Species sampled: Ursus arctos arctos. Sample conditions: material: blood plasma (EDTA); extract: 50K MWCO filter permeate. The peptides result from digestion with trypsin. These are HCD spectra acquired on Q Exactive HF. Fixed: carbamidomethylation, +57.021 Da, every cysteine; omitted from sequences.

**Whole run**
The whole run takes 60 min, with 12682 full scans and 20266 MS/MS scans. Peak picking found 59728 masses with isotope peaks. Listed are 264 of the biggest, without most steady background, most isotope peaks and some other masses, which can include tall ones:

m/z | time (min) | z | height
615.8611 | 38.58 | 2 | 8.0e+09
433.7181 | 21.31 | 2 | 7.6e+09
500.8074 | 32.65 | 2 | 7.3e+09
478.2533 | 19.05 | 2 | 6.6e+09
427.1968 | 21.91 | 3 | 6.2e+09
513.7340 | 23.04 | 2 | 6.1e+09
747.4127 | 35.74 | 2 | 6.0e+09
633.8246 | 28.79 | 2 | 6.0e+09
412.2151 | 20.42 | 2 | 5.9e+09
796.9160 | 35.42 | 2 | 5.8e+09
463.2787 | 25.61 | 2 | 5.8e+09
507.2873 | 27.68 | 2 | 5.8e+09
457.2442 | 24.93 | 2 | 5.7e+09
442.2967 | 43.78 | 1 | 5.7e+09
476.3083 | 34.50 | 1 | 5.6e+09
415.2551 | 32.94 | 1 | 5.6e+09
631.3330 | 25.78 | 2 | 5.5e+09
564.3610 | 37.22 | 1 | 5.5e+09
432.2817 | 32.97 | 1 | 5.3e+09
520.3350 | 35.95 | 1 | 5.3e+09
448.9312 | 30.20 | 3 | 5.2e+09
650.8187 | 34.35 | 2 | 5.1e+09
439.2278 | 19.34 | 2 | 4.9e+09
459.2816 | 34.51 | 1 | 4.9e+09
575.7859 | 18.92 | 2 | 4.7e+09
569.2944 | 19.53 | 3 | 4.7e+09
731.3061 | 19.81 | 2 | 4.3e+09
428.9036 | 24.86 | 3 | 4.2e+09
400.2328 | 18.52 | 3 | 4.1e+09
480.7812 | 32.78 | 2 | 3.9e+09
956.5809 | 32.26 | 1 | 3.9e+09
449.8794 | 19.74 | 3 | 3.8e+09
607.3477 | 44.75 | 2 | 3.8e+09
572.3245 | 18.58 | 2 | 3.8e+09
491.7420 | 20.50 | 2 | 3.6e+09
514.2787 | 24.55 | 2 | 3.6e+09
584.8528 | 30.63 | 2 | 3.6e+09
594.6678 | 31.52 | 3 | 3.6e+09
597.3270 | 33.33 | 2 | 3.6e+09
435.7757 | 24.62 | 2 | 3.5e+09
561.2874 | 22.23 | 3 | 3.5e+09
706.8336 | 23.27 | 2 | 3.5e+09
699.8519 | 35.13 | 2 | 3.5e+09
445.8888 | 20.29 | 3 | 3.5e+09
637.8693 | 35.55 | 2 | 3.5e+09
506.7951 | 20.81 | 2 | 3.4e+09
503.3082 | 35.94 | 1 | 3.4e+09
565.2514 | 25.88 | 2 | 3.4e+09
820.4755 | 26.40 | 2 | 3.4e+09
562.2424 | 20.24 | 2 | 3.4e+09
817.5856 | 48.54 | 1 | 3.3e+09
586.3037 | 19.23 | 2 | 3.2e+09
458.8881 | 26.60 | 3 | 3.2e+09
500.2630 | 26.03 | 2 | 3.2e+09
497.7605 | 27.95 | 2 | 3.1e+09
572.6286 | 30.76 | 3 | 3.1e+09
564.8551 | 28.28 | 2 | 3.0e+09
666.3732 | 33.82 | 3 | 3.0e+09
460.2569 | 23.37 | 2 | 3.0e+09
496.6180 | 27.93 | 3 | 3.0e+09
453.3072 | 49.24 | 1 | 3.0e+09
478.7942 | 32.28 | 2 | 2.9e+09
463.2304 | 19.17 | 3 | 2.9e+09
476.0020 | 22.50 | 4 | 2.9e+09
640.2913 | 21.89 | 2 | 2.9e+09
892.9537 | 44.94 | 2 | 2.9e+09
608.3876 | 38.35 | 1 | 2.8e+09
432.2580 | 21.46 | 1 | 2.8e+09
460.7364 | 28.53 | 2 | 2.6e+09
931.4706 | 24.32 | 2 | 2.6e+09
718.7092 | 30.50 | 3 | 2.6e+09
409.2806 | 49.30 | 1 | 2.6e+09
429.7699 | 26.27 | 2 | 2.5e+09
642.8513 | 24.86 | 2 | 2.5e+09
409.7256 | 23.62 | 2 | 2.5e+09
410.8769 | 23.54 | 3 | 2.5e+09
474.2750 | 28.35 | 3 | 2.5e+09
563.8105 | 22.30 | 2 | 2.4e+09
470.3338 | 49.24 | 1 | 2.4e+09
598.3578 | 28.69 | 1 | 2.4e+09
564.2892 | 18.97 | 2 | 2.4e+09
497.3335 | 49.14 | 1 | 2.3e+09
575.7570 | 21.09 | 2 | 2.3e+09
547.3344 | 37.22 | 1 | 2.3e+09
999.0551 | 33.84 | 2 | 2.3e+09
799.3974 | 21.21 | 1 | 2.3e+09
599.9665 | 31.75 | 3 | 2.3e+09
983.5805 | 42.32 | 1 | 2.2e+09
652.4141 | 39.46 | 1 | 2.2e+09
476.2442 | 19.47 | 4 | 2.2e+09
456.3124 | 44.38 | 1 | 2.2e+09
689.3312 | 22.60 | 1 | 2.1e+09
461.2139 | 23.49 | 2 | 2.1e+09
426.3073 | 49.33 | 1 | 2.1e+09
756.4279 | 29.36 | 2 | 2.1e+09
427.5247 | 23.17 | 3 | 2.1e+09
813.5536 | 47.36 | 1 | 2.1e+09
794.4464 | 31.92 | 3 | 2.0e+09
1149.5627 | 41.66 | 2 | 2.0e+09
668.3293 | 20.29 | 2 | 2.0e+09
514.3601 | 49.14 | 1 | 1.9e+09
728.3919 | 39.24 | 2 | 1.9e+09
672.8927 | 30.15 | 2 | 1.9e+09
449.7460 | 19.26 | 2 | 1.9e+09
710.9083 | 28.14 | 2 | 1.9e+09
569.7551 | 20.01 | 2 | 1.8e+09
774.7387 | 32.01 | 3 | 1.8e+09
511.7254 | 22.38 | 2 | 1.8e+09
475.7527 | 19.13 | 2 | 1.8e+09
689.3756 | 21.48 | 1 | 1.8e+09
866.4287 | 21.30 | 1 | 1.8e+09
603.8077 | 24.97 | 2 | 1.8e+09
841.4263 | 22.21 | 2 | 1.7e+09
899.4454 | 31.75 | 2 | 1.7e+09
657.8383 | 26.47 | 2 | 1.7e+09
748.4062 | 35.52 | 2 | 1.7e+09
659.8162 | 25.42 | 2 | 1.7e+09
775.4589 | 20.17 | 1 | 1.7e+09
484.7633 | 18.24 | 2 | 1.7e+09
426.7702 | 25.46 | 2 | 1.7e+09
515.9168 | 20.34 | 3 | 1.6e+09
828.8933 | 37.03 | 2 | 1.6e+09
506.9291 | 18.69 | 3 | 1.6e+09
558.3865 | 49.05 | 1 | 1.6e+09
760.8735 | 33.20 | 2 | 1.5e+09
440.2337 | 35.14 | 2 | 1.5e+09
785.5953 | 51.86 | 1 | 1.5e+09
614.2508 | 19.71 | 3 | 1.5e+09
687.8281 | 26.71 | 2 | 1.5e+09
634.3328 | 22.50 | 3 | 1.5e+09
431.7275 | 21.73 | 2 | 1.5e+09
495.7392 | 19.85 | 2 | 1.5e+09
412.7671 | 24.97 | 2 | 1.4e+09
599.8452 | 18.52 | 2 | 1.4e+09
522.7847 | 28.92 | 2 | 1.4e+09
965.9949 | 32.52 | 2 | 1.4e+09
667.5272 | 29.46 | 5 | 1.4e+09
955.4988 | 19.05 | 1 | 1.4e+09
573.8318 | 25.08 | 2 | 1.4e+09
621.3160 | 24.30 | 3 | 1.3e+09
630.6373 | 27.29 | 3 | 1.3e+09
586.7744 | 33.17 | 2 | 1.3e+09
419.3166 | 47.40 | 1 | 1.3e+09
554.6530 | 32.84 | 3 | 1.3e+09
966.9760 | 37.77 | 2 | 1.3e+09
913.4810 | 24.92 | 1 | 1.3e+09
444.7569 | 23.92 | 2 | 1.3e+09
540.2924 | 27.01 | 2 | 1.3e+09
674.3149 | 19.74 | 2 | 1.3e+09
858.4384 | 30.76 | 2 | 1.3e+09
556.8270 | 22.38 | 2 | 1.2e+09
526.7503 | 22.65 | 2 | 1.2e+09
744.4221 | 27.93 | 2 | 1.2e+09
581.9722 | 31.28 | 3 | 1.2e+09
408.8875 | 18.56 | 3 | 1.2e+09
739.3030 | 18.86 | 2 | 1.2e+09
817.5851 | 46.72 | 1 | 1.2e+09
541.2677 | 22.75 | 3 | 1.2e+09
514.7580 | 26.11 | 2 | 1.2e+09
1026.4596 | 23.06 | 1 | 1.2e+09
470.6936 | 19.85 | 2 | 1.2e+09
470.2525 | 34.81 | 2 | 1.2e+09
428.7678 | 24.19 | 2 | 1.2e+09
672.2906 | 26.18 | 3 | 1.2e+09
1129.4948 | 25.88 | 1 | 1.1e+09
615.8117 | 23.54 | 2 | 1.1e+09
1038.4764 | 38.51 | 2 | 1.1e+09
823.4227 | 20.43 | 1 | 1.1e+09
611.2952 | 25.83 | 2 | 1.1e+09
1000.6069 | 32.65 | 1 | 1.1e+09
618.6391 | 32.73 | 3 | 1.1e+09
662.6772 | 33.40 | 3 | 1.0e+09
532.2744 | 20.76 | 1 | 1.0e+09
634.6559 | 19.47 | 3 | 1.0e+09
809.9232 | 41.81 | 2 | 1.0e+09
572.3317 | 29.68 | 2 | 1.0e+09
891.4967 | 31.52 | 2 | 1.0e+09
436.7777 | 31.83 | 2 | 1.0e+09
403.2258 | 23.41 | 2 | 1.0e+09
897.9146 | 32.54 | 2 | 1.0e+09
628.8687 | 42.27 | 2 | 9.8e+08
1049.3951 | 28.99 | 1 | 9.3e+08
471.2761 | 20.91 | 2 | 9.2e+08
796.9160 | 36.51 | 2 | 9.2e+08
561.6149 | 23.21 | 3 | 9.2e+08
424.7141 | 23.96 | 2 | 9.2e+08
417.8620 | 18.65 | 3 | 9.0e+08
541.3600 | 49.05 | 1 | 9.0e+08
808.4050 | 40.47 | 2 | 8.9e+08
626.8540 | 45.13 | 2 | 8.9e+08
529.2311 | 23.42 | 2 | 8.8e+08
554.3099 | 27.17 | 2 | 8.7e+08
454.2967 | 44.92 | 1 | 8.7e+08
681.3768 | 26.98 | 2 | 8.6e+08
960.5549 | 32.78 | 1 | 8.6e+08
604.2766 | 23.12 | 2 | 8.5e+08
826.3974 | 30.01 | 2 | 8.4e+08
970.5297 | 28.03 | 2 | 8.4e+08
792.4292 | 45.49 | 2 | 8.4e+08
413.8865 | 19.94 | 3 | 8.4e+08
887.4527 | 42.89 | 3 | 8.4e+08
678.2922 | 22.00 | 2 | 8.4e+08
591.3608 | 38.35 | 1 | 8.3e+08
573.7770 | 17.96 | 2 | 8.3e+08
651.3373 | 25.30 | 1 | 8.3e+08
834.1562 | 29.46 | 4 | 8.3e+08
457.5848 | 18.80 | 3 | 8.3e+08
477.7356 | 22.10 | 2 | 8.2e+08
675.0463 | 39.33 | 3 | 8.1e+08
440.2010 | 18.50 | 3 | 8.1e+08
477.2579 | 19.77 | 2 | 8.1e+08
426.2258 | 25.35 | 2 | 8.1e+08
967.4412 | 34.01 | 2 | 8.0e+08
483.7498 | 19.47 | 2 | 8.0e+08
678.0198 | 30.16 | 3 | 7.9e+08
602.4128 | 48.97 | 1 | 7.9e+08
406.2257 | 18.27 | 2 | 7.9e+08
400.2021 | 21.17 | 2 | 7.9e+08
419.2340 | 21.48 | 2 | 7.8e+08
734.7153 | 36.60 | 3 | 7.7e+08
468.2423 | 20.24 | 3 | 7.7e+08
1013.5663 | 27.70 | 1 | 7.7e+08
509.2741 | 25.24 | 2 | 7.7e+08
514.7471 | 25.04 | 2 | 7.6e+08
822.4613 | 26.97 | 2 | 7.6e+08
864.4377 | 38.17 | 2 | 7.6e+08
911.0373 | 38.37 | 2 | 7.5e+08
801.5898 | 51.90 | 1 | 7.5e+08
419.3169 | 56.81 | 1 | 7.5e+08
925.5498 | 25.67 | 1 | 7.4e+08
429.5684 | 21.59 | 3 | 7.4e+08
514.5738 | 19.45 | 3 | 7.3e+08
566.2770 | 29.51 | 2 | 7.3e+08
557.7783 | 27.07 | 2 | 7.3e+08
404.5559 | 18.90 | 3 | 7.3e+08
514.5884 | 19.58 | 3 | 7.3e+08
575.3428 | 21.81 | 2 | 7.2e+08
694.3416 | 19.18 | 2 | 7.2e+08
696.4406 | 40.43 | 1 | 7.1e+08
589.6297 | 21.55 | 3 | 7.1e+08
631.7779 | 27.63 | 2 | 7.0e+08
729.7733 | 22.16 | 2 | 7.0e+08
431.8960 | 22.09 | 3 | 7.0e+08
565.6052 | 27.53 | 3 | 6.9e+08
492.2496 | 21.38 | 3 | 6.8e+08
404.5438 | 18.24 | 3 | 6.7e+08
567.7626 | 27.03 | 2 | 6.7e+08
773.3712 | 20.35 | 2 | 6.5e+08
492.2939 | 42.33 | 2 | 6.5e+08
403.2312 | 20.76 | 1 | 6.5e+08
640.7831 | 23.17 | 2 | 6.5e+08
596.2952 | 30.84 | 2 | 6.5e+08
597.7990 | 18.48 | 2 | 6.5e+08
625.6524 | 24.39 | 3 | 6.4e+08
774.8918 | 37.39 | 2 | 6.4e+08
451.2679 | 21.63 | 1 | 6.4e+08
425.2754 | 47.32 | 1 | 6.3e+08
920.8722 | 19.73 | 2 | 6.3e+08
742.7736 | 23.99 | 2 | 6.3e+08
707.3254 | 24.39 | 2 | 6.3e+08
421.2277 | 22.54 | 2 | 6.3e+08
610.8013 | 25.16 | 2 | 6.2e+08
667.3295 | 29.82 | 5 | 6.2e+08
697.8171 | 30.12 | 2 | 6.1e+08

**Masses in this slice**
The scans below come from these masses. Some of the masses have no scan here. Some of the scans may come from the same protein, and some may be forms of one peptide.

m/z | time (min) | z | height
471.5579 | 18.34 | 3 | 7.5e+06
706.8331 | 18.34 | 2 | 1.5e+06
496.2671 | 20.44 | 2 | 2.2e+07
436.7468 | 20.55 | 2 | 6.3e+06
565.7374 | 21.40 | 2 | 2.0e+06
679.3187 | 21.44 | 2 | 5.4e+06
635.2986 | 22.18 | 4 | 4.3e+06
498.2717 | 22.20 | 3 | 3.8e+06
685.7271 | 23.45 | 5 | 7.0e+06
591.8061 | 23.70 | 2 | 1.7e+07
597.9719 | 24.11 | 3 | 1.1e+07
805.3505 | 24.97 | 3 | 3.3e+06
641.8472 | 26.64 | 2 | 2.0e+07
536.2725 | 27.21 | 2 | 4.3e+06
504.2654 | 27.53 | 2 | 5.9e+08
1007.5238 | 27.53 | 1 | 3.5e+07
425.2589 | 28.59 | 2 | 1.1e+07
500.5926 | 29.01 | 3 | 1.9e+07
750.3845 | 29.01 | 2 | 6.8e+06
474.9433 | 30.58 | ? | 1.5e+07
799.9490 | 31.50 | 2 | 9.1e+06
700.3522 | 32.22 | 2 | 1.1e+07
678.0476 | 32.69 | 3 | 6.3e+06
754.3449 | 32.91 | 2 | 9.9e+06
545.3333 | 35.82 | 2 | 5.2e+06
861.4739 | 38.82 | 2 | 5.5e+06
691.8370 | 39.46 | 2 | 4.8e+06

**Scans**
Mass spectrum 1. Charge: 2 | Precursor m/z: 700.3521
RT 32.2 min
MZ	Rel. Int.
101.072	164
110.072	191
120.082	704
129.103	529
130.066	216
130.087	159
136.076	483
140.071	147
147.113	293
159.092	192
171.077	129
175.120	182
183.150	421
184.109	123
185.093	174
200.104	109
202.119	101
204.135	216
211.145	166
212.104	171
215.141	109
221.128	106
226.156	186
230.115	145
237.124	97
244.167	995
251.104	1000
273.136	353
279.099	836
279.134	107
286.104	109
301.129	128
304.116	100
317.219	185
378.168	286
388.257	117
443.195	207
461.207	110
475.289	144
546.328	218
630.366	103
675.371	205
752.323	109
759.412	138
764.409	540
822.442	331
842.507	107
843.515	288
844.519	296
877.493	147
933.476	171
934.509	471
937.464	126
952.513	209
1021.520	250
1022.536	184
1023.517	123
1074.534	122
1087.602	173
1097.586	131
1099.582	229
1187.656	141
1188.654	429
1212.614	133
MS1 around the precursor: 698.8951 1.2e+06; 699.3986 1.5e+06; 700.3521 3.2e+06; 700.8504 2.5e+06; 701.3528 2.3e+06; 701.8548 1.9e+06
Matches:
1. QTFTYEWTVPK - 95%
Peak annotations: 147.11 y(1), 244.17 y(2), 630.37 y(5), 759.41 y(6), 1023.52 y(8), 230.12 b(2), 129.10 y(1)-H2O, 130.09 y(1)-NH3, 226.16 y(2)-H2O, 212.10 b(2)-H2O, 461.21 b(4)-NH3, 752.32 b(6)-H2O, 101.07 a(1), 202.12 a(2), 120.08 imm(F), 136.08 imm(Y), 159.09 imm(W)
Likely also present: DYVAQFEASALGK, 2+, precursor 699.85. Ions: 204.14 y(2), 279.10 b(2), 317.22 y(3), 378.17 b(3), 388.26 y(4), 475.29 y(5), 546.33 y(6), 675.37 y(7), 822.44 y(8)

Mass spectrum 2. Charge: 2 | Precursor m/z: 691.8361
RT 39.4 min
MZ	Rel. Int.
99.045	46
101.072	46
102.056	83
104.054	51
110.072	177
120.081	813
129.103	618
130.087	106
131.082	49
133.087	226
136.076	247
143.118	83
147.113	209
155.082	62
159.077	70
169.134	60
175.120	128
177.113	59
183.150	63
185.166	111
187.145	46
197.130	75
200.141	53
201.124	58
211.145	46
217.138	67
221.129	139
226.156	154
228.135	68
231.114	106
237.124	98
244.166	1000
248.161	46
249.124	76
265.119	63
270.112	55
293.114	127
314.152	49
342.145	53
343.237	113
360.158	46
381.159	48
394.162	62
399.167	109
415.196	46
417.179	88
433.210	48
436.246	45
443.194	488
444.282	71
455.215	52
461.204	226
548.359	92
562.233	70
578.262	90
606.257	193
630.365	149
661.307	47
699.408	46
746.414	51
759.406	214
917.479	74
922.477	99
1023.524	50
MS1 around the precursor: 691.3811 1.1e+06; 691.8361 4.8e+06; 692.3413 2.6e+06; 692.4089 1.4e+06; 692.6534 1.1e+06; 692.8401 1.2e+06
Compared with scan 1, the neutral mass is about 17.03 Da lighter. The peaks in common include scan 1's y(1), y(2), y(5), y(6) and y(8).
Matches:
1. [Gln->pyro-Glu]-QTFTYEWTVPK - 99%
Peak annotations: 147.11 y(1), 244.17 y(2), 343.24 y(3), 444.28 y(4), 630.37 y(5), 759.41 y(6), 922.48 y(7), 1023.52 y(8), 360.16 b(3), 461.20 b(4), 129.10 y(1)-H2O, 130.09 y(1)-NH3, 226.16 y(2)-H2O, 342.15 b(3)-H2O, 443.19 b(4)-H2O, 606.26 b(5)-H2O, 433.21 a(4), 169.13 int. VP-CO, 197.13 int. VP, 201.12 int. TV, 221.13 int. TF-CO, 231.11 int. TF-H2O, 237.12 int. TY-CO, 249.12 int. TF, 265.12 int. TY, 293.11 int. YE, 394.16 int. TYE, 399.17 int. EWT-H2O, 417.18 int. EWT, 101.07 imm(Q), 102.06 imm(E), 120.08 imm(F), 136.08 imm(Y)

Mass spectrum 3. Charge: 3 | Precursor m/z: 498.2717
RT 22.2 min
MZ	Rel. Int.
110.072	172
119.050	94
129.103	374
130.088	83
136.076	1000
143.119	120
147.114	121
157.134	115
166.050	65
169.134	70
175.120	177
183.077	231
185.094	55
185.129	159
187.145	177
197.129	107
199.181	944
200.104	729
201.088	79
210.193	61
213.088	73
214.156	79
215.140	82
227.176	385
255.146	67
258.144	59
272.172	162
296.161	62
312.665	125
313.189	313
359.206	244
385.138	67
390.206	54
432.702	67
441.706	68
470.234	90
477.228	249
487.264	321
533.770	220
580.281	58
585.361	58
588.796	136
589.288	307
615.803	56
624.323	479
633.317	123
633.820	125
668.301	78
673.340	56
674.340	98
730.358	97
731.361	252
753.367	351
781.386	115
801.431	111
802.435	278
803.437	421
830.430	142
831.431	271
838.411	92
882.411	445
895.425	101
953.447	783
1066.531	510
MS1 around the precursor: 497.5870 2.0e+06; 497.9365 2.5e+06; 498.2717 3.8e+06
Matches:
1. ILAQLAEEHQSPR selected as M+1 - 99%
Peak annotations: 175.12 y(1), 272.17 y(2), 359.21 y(3), 487.26 y(4), 624.32 y(5), 312.67 y(5)++, 753.37 y(6), 882.41 y(7), 441.71 y(7)++, 953.45 y(8), 477.23 y(8)++, 1066.53 y(9), 533.77 y(9)++, 633.32 y(11)++, 227.18 b(2), 255.15 y(2)-NH3, 470.23 y(4)-NH3, 432.70 y(7)-H2O++, 588.80 y(10)-H2O++, 589.29 y(10)-NH3++, 199.18 a(2), 157.13 int. LA-CO, 183.08 int. AE-H2O, 185.09 int. SP, 185.13 int. LA, 200.10 int. AQ, 201.09 int. AE, 313.19 int. LAQ, 110.07 imm(H), 633.82 y(11)++ iso1

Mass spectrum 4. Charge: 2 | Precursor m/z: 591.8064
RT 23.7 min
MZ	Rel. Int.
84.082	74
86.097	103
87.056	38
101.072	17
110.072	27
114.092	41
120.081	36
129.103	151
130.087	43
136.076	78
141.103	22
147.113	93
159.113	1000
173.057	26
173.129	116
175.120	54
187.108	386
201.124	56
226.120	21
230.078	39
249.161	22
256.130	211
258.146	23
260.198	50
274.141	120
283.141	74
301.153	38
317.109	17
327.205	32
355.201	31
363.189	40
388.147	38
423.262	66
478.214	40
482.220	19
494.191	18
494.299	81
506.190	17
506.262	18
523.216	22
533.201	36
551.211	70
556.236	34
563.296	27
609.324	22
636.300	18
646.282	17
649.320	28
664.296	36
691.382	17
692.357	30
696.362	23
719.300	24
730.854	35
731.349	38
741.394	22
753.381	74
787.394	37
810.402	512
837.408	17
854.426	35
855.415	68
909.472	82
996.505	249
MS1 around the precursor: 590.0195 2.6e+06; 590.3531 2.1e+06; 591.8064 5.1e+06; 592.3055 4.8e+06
Matches:
1. SVSVGGSDAYIK - 99%
Peak annotations: 147.11 y(1), 260.20 y(2), 423.26 y(3), 494.30 y(4), 609.32 y(5), 696.36 y(6), 753.38 y(7), 810.40 y(8), 909.47 y(9), 996.51 y(10), 187.11 b(2), 274.14 b(3), 129.10 y(1)-H2O, 130.09 y(1)-NH3, 256.13 b(3)-H2O, 355.20 b(4)-H2O, 159.11 a(2), 301.15 int. SVGG, 317.11 int. GGSD, 84.08 imm(K-NH3), 86.10 imm(L/I), 136.08 imm(Y)

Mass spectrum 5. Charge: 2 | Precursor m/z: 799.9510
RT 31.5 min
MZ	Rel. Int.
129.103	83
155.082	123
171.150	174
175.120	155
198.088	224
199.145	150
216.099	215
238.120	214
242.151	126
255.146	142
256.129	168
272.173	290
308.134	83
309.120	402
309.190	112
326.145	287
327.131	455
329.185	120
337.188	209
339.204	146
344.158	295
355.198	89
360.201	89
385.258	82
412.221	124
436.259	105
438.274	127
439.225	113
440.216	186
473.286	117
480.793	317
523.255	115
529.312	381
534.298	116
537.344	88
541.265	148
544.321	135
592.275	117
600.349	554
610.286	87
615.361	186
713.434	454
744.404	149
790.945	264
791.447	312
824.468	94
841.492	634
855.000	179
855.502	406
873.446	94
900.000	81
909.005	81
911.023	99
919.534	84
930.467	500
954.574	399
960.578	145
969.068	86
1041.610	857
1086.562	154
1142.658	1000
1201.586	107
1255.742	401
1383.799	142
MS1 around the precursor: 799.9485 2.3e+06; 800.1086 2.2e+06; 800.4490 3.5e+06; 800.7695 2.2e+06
Matches:
1. QSQLTSLQIAGSLPR - 99%
Peak annotations: 175.12 y(1), 272.17 y(2), 385.26 y(3), 529.31 y(5), 600.35 y(6), 713.43 y(7), 841.49 y(8), 954.57 y(9), 1041.61 y(10), 1142.66 y(11), 1255.74 y(12), 1383.80 y(13), 216.10 b(2), 344.16 b(3), 255.15 y(2)-NH3, 824.47 y(8)-NH3, 198.09 b(2)-H2O, 326.15 b(3)-H2O, 327.13 b(3)-NH3, 440.22 b(4)-NH3, 541.27 b(5)-NH3, 790.95 precursor-H2O++, 242.15 int. QL, 329.19 int. SQL, 355.20 int. GSLP, 791.45 precursor-H2O++ iso1

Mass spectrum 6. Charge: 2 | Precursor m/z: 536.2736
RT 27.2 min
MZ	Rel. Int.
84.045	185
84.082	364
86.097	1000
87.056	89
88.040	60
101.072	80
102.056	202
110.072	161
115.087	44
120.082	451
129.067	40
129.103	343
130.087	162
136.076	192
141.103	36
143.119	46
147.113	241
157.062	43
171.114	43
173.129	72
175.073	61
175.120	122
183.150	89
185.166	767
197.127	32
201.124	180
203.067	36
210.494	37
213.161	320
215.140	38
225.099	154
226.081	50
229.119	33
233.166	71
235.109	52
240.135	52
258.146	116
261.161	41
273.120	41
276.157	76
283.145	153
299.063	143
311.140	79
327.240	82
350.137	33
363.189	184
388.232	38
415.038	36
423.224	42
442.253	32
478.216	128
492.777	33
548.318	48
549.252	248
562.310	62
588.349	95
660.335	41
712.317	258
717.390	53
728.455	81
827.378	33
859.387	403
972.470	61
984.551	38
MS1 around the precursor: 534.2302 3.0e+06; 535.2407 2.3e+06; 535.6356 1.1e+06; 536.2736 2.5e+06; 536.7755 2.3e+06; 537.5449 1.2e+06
Matches:
1. VLFYADSEK - 99%
Peak annotations: 147.11 y(1), 276.16 y(2), 363.19 y(3), 478.22 y(4), 549.25 y(5), 712.32 y(6), 859.39 y(7), 972.47 y(8), 213.16 b(2), 129.10 y(1)-H2O, 130.09 y(1)-NH3, 258.15 y(2)-H2O, 185.17 a(2), 175.07 int. DS-CO, 203.07 int. DS, 233.17 int. LF-CO, 235.11 int. YA, 261.16 int. LF, 283.15 int. FY-CO, 311.14 int. FY, 350.14 int. YAD, 84.05 imm(E-H2O), 84.08 imm(K-NH3), 86.10 imm(L/I), 88.04 imm(D), 102.06 imm(E), 120.08 imm(F), 136.08 imm(Y)

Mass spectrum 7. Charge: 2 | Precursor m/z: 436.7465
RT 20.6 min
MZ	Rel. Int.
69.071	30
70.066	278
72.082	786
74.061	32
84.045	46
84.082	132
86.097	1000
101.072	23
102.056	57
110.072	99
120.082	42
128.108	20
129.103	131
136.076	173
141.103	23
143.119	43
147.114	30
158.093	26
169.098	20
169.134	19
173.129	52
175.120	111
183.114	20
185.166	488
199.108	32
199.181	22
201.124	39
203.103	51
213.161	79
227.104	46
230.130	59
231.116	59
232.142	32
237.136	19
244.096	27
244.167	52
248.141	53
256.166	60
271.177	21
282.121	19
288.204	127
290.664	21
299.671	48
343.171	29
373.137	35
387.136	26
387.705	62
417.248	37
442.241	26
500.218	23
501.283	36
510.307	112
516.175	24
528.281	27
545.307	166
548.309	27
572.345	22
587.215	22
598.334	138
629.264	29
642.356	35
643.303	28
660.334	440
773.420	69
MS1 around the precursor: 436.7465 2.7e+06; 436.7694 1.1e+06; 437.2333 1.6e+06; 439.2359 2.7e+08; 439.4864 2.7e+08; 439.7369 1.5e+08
Matches:
1. VIN[Deamidated]QELR - 99%
Peak annotations: 175.12 y(1), 288.20 y(2), 417.25 y(3), 545.31 y(4), 660.33 y(5), 773.42 y(6), 213.16 b(2), 158.09 y(1)-NH3, 271.18 y(2)-NH3, 528.28 y(4)-NH3, 643.30 y(5)-NH3, 185.17 a(2), 244.10 int. N[Deamidated]Q, 373.14 int. N[Deamidated]QE, 72.08 imm(V), 84.05 imm(E-H2O), 86.10 imm(L/I), 101.07 imm(Q), 102.06 imm(E)

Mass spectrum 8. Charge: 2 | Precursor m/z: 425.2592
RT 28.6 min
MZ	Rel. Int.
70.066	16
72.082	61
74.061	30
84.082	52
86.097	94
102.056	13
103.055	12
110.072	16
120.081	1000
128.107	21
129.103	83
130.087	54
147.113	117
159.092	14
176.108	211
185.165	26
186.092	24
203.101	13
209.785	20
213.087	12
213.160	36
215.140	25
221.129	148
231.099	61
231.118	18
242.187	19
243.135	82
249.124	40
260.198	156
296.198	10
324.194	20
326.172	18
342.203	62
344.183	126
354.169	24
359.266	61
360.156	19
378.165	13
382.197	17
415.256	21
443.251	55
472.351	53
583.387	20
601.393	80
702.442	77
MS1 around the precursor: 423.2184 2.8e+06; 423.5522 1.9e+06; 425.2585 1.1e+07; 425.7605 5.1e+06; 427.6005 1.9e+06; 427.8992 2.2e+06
Matches:
1. FTELVLK - 99%
Peak annotations: 147.11 y(1), 260.20 y(2), 359.27 y(3), 472.35 y(4), 601.39 y(5), 702.44 y(6), 249.12 b(2), 378.17 b(3), 129.10 y(1)-H2O, 130.09 y(1)-NH3, 242.19 y(2)-H2O, 583.39 y(5)-H2O, 360.16 b(3)-H2O, 221.13 a(2), 185.17 int. LV-CO, 213.09 int. TE-H2O, 213.16 int. LV, 215.14 int. EL-CO, 231.10 int. TE, 243.14 int. EL, 324.19 int. ELV-H2O, 326.17 int. TEL-H2O, 342.20 int. ELV, 344.18 int. TEL, 443.25 int. TELV, 72.08 imm(V), 74.06 imm(T), 84.08 imm(K-NH3), 86.10 imm(L/I), 102.06 imm(E), 120.08 imm(F)

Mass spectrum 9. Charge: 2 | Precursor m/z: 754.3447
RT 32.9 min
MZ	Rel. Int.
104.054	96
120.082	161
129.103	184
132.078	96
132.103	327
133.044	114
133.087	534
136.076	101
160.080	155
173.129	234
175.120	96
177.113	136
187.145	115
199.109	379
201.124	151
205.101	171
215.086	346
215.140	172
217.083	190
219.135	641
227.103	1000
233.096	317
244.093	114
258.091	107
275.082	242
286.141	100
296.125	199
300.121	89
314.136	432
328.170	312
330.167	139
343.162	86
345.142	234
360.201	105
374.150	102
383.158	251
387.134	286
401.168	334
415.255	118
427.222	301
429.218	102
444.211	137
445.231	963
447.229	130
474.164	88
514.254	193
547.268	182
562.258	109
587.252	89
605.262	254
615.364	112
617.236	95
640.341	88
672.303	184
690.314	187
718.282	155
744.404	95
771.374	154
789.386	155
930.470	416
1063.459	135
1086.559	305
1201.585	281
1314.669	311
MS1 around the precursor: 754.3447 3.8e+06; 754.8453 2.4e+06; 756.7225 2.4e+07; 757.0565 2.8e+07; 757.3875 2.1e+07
Matches:
1. MTITDQVNCPESL - 99%
Peak annotations: 132.10 y(1), 219.14 y(2), 445.23 y(4), 605.26 y(5), 233.10 b(2), 447.23 b(4), 562.26 b(5), 690.31 b(6), 789.39 b(7), 1063.46 b(9), 201.12 y(2)-H2O, 330.17 y(3)-H2O, 427.22 y(4)-H2O, 587.25 y(5)-H2O, 215.09 b(2)-H2O, 328.17 b(3)-H2O, 429.22 b(4)-H2O, 672.30 b(6)-H2O, 771.37 b(7)-H2O, 205.10 a(2), 296.13 int. PES-H2O, 314.14 int. PES, 343.16 int. DQV, 345.14 int. TDQ, 374.15 int. VNC, 387.13 int. CPE, 444.21 int. TDQV, 474.16 int. CPES, 104.05 imm(M), 133.04 imm(C(cam))

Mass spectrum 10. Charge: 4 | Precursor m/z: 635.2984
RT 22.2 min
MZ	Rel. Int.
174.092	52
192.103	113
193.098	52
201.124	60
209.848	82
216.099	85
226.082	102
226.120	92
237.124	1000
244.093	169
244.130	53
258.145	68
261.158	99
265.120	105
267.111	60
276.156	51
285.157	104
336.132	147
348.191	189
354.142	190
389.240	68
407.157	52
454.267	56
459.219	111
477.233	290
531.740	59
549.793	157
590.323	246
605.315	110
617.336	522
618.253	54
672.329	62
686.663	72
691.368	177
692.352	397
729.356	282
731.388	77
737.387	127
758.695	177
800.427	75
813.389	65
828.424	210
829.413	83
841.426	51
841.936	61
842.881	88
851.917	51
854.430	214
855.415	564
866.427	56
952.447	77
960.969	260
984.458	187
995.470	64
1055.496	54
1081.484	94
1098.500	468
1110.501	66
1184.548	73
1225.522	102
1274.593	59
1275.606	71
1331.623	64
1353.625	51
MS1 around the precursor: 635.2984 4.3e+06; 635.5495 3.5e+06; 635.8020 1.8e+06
Matches:
1. TYSEHPEKVNKDDEEFIESNK - 99%
Peak annotations: 261.16 y(2), 348.19 y(3), 477.23 y(4), 590.32 y(5), 737.39 y(6), 866.43 y(7), 995.47 y(8), 1110.50 y(9), 1225.52 y(10), 1353.63 y(11), 960.97 y(16)++, 686.66 y(17)+++, 758.70 y(19)+++, 265.12 b(2), 618.25 b(5), 244.13 y(2)-NH3, 459.22 y(4)-H2O, 952.45 y(16)-NH3++, 237.12 a(2), 336.13 int. SEH-H2O, 354.14 int. SEH, 454.27 int. PEKV

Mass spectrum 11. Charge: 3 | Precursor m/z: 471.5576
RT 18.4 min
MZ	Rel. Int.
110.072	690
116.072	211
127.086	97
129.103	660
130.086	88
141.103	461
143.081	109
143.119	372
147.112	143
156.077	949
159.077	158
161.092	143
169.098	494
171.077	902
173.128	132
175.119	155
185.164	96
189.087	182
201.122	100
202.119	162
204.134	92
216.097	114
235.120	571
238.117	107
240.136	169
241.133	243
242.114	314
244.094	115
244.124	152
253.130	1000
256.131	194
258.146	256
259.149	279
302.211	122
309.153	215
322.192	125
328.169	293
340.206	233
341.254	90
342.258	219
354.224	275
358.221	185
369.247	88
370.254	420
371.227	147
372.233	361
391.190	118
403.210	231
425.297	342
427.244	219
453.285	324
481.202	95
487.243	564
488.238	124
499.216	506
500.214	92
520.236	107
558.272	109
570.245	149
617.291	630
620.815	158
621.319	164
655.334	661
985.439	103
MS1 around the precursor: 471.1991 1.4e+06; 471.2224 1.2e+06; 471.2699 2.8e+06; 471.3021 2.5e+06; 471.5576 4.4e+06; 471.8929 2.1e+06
Matches:
1. STAPASAGDPAPHPH - 99%
Peak annotations: 156.08 y(1), 253.13 y(2), 487.24 y(4), 244.12 y(4)++, 558.27 y(5), 655.33 y(6), 328.17 y(6)++, 985.44 y(10), 189.09 b(2), 235.12 y(2)-H2O, 171.08 b(2)-H2O, 242.11 b(3)-H2O, 161.09 a(2), 216.10 int. SAG, 238.12 int. PAS-H2O, 240.14 int. APA, 244.09 int. AGD, 256.13 int. PAS, 403.21 int. PAPH, 499.22 int. PASAGD, 110.07 imm(H)

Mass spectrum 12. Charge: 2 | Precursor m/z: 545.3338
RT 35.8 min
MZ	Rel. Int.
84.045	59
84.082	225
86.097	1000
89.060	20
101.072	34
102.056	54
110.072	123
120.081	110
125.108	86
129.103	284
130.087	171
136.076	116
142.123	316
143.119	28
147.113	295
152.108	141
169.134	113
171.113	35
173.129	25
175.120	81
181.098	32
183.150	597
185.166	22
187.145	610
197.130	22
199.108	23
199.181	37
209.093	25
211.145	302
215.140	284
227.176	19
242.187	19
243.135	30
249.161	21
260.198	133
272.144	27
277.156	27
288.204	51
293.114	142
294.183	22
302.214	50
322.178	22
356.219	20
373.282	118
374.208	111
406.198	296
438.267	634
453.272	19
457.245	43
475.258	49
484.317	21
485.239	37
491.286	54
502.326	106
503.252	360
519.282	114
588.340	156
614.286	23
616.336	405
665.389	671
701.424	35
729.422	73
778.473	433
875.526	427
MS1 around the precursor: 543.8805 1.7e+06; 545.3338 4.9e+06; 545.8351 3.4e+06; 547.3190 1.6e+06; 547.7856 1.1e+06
Matches:
1. LTPLYELIK - 99%
Peak annotations: 147.11 y(1), 260.20 y(2), 373.28 y(3), 502.33 y(4), 665.39 y(5), 778.47 y(6), 875.53 y(7), 438.27 y(7)++, 215.14 b(2), 588.34 b(5), 129.10 y(1)-H2O, 130.09 y(1)-NH3, 242.19 y(2)-H2O, 484.32 y(4)-H2O, 197.13 b(2)-H2O, 294.18 b(3)-H2O, 187.15 a(2), 171.11 int. TP-CO, 181.10 int. TP-H2O, 183.15 int. PL-CO, 199.11 int. TP, 199.18 int. LI-CO, 211.15 int. PL, 227.18 int. LI, 243.14 int. EL, 249.16 int. LY-CO, 277.16 int. LY, 293.11 int. YE, 356.22 int. ELI, 374.21 int. PLY, 406.20 int. LYE, 475.26 int. TPLY, 503.25 int. PLYE, 519.28 int. LYEL, 616.34 int. PLYEL, 729.42 int. PLYELI, 84.05 imm(E-H2O), 84.08 imm(K-NH3), 86.10 imm(L/I), 102.06 imm(E), 136.08 imm(Y)

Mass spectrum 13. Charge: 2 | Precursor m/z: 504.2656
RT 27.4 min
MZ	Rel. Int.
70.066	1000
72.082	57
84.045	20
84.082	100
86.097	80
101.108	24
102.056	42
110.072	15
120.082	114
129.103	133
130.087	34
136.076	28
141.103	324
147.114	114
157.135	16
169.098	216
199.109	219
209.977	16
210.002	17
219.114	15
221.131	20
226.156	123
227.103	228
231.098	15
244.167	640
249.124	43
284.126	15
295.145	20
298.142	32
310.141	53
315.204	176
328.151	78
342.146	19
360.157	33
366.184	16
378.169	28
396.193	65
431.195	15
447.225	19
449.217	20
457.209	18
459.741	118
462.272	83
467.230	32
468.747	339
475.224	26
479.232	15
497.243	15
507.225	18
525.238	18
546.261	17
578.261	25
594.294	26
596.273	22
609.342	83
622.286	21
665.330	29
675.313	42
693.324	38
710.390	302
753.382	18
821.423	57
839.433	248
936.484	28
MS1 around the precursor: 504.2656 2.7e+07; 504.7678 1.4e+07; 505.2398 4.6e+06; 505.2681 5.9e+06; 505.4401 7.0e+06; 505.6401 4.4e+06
Matches:
1. APETFFAPK - 99%
Peak annotations: 147.11 y(1), 244.17 y(2), 315.20 y(3), 462.27 y(4), 609.34 y(5), 710.39 y(6), 839.43 y(7), 936.48 y(8), 468.75 y(8)++, 169.10 b(2), 298.14 b(3), 546.26 b(5), 693.32 b(6), 129.10 y(1)-H2O, 130.09 y(1)-NH3, 226.16 y(2)-H2O, 821.42 y(7)-H2O, 459.74 y(8)-H2O++, 675.31 b(6)-H2O, 141.10 a(2), 665.33 a(6), 199.11 int. PE-CO, 219.11 int. FA, 221.13 int. TF-CO, 227.10 int. PE, 231.10 int. ET, 249.12 int. TF, 295.15 int. FF, 310.14 int. PET-H2O, 328.15 int. PET, 360.16 int. ETF-H2O, 366.18 int. FFA, 378.17 int. ETF, 396.19 int. TFF, 467.23 int. TFFA, 475.22 int. PETF, 525.24 int. ETFF, 622.29 int. PETFF, 70.07 imm(P), 84.05 imm(E-H2O), 84.08 imm(K-NH3), 101.11 imm(K), 102.06 imm(E), 120.08 imm(F)

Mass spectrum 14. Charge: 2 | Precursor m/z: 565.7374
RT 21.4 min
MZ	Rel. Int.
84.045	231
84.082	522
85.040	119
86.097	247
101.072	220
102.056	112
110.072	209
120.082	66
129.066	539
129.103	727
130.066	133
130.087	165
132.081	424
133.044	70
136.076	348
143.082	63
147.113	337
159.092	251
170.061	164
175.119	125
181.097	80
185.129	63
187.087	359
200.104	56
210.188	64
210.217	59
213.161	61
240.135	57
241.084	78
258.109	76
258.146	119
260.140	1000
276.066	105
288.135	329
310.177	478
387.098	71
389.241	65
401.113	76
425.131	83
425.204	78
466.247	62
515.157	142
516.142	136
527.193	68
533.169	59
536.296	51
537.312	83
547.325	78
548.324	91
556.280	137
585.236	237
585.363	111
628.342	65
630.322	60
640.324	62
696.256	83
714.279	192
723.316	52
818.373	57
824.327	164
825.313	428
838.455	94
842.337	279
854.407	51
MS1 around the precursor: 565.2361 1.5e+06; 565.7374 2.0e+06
Matches:
1. TWQECDYK selected as M+1 - 99%
Peak annotations: 147.11 y(1), 310.18 y(2), 425.20 y(3), 585.24 y(4), 714.28 y(5), 842.34 y(6), 288.14 b(2), 129.10 y(1)-H2O, 130.09 y(1)-NH3, 824.33 y(6)-H2O, 825.31 y(6)-NH3, 260.14 a(2), 533.17 int. QECD, 84.05 imm(E-H2O), 84.08 imm(K-NH3), 101.07 imm(Q), 102.06 imm(E), 133.04 imm(C(cam)), 136.08 imm(Y), 159.09 imm(W)

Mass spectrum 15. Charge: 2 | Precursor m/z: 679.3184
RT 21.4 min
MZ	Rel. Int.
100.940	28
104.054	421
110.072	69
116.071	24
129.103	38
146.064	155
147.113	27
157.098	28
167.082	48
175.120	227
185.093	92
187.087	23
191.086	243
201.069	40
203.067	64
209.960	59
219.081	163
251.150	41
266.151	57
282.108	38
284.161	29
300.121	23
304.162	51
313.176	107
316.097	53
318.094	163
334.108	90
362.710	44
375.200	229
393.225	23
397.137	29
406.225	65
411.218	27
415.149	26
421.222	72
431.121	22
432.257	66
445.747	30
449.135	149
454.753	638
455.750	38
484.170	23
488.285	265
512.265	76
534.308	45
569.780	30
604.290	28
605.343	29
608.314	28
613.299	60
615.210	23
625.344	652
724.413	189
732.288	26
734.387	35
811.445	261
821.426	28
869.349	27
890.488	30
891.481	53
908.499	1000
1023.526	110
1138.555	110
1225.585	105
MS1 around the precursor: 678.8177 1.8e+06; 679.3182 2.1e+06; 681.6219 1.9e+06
Matches:
1. MSDDPSVHLAER selected as M+1 - 99%
Peak annotations: 175.12 y(1), 304.16 y(2), 375.20 y(3), 488.29 y(4), 625.34 y(5), 724.41 y(6), 362.71 y(6)++, 811.45 y(7), 406.23 y(7)++, 908.50 y(8), 454.75 y(8)++, 1023.53 y(9), 512.27 y(9)++, 1138.56 y(10), 569.78 y(10)++, 1225.59 y(11), 613.30 y(11)++, 219.08 b(2), 334.11 b(3), 449.14 b(4), 732.29 b(7), 869.35 b(8), 608.31 y(5)-NH3, 890.49 y(8)-H2O, 445.75 y(8)-H2O++, 604.29 y(11)-H2O++, 201.07 b(2)-H2O, 316.10 b(3)-H2O, 431.12 b(4)-H2O, 615.21 b(6)-H2O, 191.09 a(2), 157.10 int. PS-CO, 167.08 int. PS-H2O, 185.09 int. PS, 203.07 int. SD, 251.15 int. HL, 266.15 int. PSV-H2O, 282.11 int. DPS-H2O, 284.16 int. PSV, 300.12 int. DPS, 318.09 int. SDD, 415.15 int. SDDP, 421.22 int. PSVH, 534.31 int. PSVHL, 605.34 int. PSVHLA, 104.05 imm(M), 110.07 imm(H)

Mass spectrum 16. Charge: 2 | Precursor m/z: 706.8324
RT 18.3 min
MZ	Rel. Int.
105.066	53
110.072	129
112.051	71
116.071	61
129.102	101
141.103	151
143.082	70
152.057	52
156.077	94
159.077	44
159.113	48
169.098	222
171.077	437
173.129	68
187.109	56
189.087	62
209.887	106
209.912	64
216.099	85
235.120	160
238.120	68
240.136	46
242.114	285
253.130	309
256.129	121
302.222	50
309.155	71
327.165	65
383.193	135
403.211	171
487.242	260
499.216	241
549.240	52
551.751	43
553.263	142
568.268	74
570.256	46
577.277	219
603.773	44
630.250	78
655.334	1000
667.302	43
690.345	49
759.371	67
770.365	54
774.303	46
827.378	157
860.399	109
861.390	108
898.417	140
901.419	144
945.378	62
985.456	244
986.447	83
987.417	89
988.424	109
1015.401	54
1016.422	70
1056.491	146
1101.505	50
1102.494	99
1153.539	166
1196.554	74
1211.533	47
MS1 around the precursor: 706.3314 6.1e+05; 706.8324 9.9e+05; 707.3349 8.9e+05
Same neutral mass as scan 11, in a different charge state and at about the same time. Shared peaks include scan 11's b(2), y(1), y(2), y(4), y(6) and y(10).
Matches:
1. STAPASAGDPAPHPH - 99%
Peak annotations: 156.08 y(1), 253.13 y(2), 487.24 y(4), 655.33 y(6), 770.37 y(7), 827.38 y(8), 898.42 y(9), 985.46 y(10), 1056.49 y(11), 1153.54 y(12), 577.28 y(12)++, 189.09 b(2), 235.12 y(2)-H2O, 171.08 b(2)-H2O, 242.11 b(3)-H2O, 568.27 b(7)-H2O, 141.10 int. AP-CO, 159.08 int. AS, 169.10 int. AP, 216.10 int. SAG, 238.12 int. PAS-H2O, 240.14 int. APA, 256.13 int. PAS, 327.17 int. APAS, 403.21 int. PAPH, 499.22 int. PASAGD, 110.07 imm(H)

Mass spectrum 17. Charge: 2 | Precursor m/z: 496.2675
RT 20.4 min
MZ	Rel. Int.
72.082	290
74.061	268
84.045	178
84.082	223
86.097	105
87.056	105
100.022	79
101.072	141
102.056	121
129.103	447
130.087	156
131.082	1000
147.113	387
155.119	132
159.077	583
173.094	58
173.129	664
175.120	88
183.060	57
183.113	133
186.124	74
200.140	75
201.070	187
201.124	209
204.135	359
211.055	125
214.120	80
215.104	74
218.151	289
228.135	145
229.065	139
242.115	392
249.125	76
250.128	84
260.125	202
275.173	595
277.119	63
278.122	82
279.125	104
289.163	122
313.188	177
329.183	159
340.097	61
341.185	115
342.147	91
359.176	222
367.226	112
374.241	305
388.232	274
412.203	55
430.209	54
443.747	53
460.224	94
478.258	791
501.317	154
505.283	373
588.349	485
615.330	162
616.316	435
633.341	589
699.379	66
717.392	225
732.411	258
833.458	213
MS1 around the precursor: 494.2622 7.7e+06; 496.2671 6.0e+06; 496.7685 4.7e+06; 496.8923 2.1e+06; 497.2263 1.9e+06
Matches:
1. SATVQMVAGK - 99%
Peak annotations: 147.11 y(1), 204.14 y(2), 275.17 y(3), 374.24 y(4), 505.28 y(5), 633.34 y(6), 732.41 y(7), 833.46 y(8), 159.08 b(2), 260.13 b(3), 129.10 y(1)-H2O, 130.09 y(1)-NH3, 186.12 y(2)-H2O, 616.32 y(6)-NH3, 443.75 y(9)-H2O++, 242.12 b(3)-H2O, 341.19 b(4)-H2O, 131.08 a(2), 173.09 int. AT, 173.13 int. TV-CO, 183.11 int. TV-H2O, 200.14 int. VQ-CO, 201.12 int. TV, 228.14 int. VQ, 329.18 int. TVQ, 359.18 int. VQM, 460.22 int. TVQM, 72.08 imm(V), 74.06 imm(T), 84.05 imm(Q-NH3), 84.08 imm(K-NH3), 101.07 imm(Q)

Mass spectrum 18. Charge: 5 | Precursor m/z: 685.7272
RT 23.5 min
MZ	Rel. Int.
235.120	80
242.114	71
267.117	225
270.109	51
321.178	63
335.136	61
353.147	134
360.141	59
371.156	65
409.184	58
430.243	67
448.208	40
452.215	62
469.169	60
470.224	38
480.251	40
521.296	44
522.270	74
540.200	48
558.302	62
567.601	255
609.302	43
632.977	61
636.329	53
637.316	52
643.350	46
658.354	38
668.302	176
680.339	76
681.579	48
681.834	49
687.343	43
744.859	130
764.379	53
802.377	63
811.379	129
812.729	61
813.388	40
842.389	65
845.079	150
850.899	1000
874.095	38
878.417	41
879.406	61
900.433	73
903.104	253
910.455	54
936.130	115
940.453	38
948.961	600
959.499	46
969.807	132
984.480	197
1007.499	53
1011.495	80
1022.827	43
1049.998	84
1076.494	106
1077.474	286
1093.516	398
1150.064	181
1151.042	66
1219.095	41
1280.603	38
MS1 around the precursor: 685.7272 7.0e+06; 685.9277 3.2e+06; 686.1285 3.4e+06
Matches:
1. TEEGTTVSSPHISMAPVPDEERDSGKEQGPTR - 99%
Peak annotations: 430.24 y(4), 558.30 y(5), 687.34 y(6), 959.50 y(9), 480.25 y(9)++, 680.34 y(12)++, 744.86 y(13)++, 802.38 y(14)++, 850.90 y(15)++, 567.60 y(15)+++, 900.43 y(16)++, 948.96 y(17)++, 632.98 y(17)+++, 984.48 y(18)++, 1050.00 y(19)++, 1093.52 y(20)++, 1150.06 y(21)++, 812.73 y(22)+++, 845.08 y(23)+++, 874.10 y(24)+++, 903.10 y(25)+++, 936.13 y(26)+++, 969.81 y(27)+++, 360.14 b(3), 813.39 b(16)++, 842.39 y(15)-NH3++, 940.45 y(17)-NH3++, 235.12 int. PH, 409.18 int. SSPH, 637.32 int. PHISMA

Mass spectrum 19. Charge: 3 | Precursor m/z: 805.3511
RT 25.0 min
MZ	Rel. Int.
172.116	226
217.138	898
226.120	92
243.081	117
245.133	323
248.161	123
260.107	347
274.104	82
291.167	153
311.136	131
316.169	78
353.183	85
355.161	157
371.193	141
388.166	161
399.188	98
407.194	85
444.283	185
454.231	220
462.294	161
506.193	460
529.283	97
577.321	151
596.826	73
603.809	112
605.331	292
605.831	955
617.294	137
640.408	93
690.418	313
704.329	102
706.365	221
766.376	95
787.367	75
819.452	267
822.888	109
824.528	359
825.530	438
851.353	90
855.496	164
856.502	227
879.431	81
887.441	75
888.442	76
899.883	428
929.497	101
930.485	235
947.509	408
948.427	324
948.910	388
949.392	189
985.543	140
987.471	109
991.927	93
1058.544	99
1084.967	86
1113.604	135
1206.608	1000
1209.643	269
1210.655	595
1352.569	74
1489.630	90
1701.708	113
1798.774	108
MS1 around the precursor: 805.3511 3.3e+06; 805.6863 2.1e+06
Matches: no peptide assigned

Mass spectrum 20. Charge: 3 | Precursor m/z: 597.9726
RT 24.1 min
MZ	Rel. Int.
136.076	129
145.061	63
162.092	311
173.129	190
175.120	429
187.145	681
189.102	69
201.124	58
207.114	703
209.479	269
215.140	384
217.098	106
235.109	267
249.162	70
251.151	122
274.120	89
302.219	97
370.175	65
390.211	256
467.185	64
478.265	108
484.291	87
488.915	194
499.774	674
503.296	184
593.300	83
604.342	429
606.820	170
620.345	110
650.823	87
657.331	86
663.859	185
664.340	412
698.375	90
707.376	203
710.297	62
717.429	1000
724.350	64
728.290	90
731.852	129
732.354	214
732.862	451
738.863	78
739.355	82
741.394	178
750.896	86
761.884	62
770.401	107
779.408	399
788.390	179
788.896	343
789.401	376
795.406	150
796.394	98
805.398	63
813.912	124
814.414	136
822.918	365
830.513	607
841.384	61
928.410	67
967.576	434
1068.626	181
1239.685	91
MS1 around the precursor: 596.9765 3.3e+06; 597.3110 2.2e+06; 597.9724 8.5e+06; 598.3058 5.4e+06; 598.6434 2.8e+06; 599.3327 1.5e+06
Matches:
1. FSGSSSGNTHLLTISGAR - 75%
Peak annotations: 175.12 y(1), 390.21 y(4), 503.30 y(5), 604.34 y(6), 717.43 y(7), 830.51 y(8), 967.58 y(9), 484.29 y(9)++, 1068.63 y(10), 1239.69 y(12), 620.35 y(12)++, 663.86 y(13)++, 707.38 y(14)++, 750.90 y(15)++, 779.41 y(16)++, 822.92 y(17)++, 235.11 b(2), 698.38 y(14)-H2O++, 770.40 y(16)-H2O++, 813.91 y(17)-H2O++, 814.41 y(17)-NH3++, 217.10 b(2)-H2O, 274.12 b(3)-H2O, 207.11 a(2), 145.06 int. SG, 173.13 int. IS-CO, 187.15 int. LT-CO, 201.12 int. IS, 215.14 int. LT, 251.15 int. HL

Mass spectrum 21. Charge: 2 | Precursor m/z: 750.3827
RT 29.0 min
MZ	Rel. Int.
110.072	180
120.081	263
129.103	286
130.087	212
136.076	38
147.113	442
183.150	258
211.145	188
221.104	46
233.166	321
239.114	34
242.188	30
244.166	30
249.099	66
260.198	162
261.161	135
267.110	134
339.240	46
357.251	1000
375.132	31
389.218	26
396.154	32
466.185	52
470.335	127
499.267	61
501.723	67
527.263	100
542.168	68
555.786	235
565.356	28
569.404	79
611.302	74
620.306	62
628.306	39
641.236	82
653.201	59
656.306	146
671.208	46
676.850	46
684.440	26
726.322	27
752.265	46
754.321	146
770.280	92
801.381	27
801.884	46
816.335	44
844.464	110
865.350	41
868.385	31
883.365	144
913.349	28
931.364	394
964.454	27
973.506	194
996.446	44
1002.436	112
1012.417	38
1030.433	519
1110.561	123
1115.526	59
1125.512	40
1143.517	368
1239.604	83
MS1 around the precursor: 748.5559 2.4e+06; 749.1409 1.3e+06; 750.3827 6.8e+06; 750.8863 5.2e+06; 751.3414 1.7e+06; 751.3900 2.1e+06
Matches:
1. FLEHECDVLPLK - 99%
Peak annotations: 147.11 y(1), 260.20 y(2), 357.25 y(3), 470.34 y(4), 569.40 y(5), 844.46 y(7), 973.51 y(8), 1110.56 y(9), 555.79 y(9)++, 1239.60 y(10), 620.31 y(10)++, 676.85 y(11)++, 261.16 b(2), 527.26 b(4), 656.31 b(5), 816.34 b(6), 931.36 b(7), 466.19 b(7)++, 1030.43 b(8), 1143.52 b(9), 129.10 y(1)-H2O, 130.09 y(1)-NH3, 242.19 y(2)-H2O, 339.24 y(3)-H2O, 611.30 y(10)-H2O++, 913.35 b(7)-H2O, 1012.42 b(8)-H2O, 1125.51 b(9)-H2O, 233.17 a(2), 499.27 a(4), 1002.44 a(8), 1115.53 a(9), 183.15 int. LP-CO, 211.15 int. LP, 239.11 int. EH-CO, 249.10 int. EH-H2O, 267.11 int. EH, 375.13 int. CDV, 396.15 int. EHE, 542.17 int. HECD, 110.07 imm(H), 120.08 imm(F)

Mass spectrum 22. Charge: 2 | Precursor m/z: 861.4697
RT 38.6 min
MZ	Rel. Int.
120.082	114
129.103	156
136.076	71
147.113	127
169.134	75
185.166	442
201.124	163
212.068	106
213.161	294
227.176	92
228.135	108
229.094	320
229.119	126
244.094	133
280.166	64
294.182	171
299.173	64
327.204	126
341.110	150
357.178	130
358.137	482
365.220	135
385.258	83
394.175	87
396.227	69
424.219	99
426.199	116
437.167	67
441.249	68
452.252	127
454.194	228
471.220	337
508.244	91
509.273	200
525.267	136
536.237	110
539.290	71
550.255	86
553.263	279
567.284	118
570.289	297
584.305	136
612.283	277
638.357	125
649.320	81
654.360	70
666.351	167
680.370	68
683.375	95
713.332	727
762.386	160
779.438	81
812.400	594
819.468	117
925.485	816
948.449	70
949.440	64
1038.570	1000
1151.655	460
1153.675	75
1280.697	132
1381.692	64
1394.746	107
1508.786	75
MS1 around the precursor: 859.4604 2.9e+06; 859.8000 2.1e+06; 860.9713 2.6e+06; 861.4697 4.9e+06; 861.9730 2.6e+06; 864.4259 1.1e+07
Matches:
1. AAGQELLLELEKNHR selected as M+1 - 25%
2. AAGQLELLELEKNHR selected as M+1 - 15%
These differ by one swap of neighbours.
Peak annotations for the leading candidate: 1151.66 y(9), 570.29 b(6), 683.38 b(7), 925.49 b(9), 1038.57 b(10), 553.26 b(6)-NH3, 666.35 b(7)-NH3, 779.44 b(8)-NH3

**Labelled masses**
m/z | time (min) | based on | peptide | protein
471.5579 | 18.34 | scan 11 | STAPASAGDPAPHPH | F10
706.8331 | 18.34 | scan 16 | STAPASAGDPAPHPH | F10
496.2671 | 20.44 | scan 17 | SATVQMVAGK | KNG1
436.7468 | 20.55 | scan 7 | VIN[Deamidated]QELR | APOD
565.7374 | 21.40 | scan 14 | TWQECDYK selected as M+1 | KNG1
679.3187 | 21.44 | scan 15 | MSDDPSVHLAER selected as M+1 | a variant or close relative of Ceruloplasmin (A0A452U7W9)
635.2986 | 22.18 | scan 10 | TYSEHPEKVNKDDEEFIESNK | Ceruloplasmin (A0A452U7W9)
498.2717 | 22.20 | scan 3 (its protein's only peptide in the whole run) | ILAQLAEEHQSPR selected as M+1 | IGFBP1 (rests on one peptide)
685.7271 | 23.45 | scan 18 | TEEGTTVSSPHISMAPVPDEERDSGKEQGPTR | KNG1
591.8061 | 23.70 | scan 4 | SVSVGGSDAYIK | CRP
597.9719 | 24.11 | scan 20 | FSGSSSGNTHLLTISGAR (uncertain) | -
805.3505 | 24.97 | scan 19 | no label | -
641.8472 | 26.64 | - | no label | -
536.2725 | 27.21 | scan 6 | VLFYADSEK | Complement component C7 (A0A452RW50)
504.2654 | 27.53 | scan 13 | APETFFAPK | CRP
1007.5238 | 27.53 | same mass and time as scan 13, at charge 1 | APETFFAPK | CRP
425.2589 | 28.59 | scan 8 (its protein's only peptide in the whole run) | FTELVLK | SCGB1A1 (rests on one peptide)
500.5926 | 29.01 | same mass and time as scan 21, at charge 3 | FLEHECDVLPLK | SFTPB
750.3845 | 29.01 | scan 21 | FLEHECDVLPLK | SFTPB
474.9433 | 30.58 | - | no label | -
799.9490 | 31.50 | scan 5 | QSQLTSLQIAGSLPR | LRRCT domain-containing protein (A0A452QF24)
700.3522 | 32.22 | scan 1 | QTFTYEWTVPK | Ceruloplasmin (A0A452U7W9)
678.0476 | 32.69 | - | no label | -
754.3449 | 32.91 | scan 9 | MTITDQVNCPESL | APOD
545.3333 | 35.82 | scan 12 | LTPLYELIK | Complement component C7 (A0A452RW50)
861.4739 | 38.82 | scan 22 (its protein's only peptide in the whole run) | AAGQELLLELEKNHR selected as M+1 (only a guess) | ADAM33, if the peptide is right (rests on one peptide)
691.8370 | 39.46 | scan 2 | [Gln->pyro-Glu]-QTFTYEWTVPK | Ceruloplasmin (A0A452U7W9)

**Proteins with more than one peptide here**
- Scans 1, 2, 10 and 15: 3 peptides of Ceruloplasmin (CP, A0A452U7W9, Ursus maritimus) or of its close relatives.
- Scans 4 and 13: 2 peptides of Pentraxin family member (CRP, A0A452R8V7, Ursus americanus). These scans cover residues 91-111 of its 223 residues.
- Scans 6 and 12: 2 peptides of Complement component C7 (C7, A0A452RW50, Ursus americanus). These scans cover residues 215-223 and 321-329 of its 755 residues.
- Scans 7 and 9: 2 peptides of Apolipoprotein D (APOD, A0A452RAE8, Ursus americanus). These scans cover residues 76-82 and 177-189 of its 189 residues.
- Scans 14, 17 and 18: 3 peptides of Thiol proteinase inhibitor (KNG1, A0A384D9F9, Ursus maritimus). These scans cover residues 89-96, 304-313 and 394-425 of its 631 residues.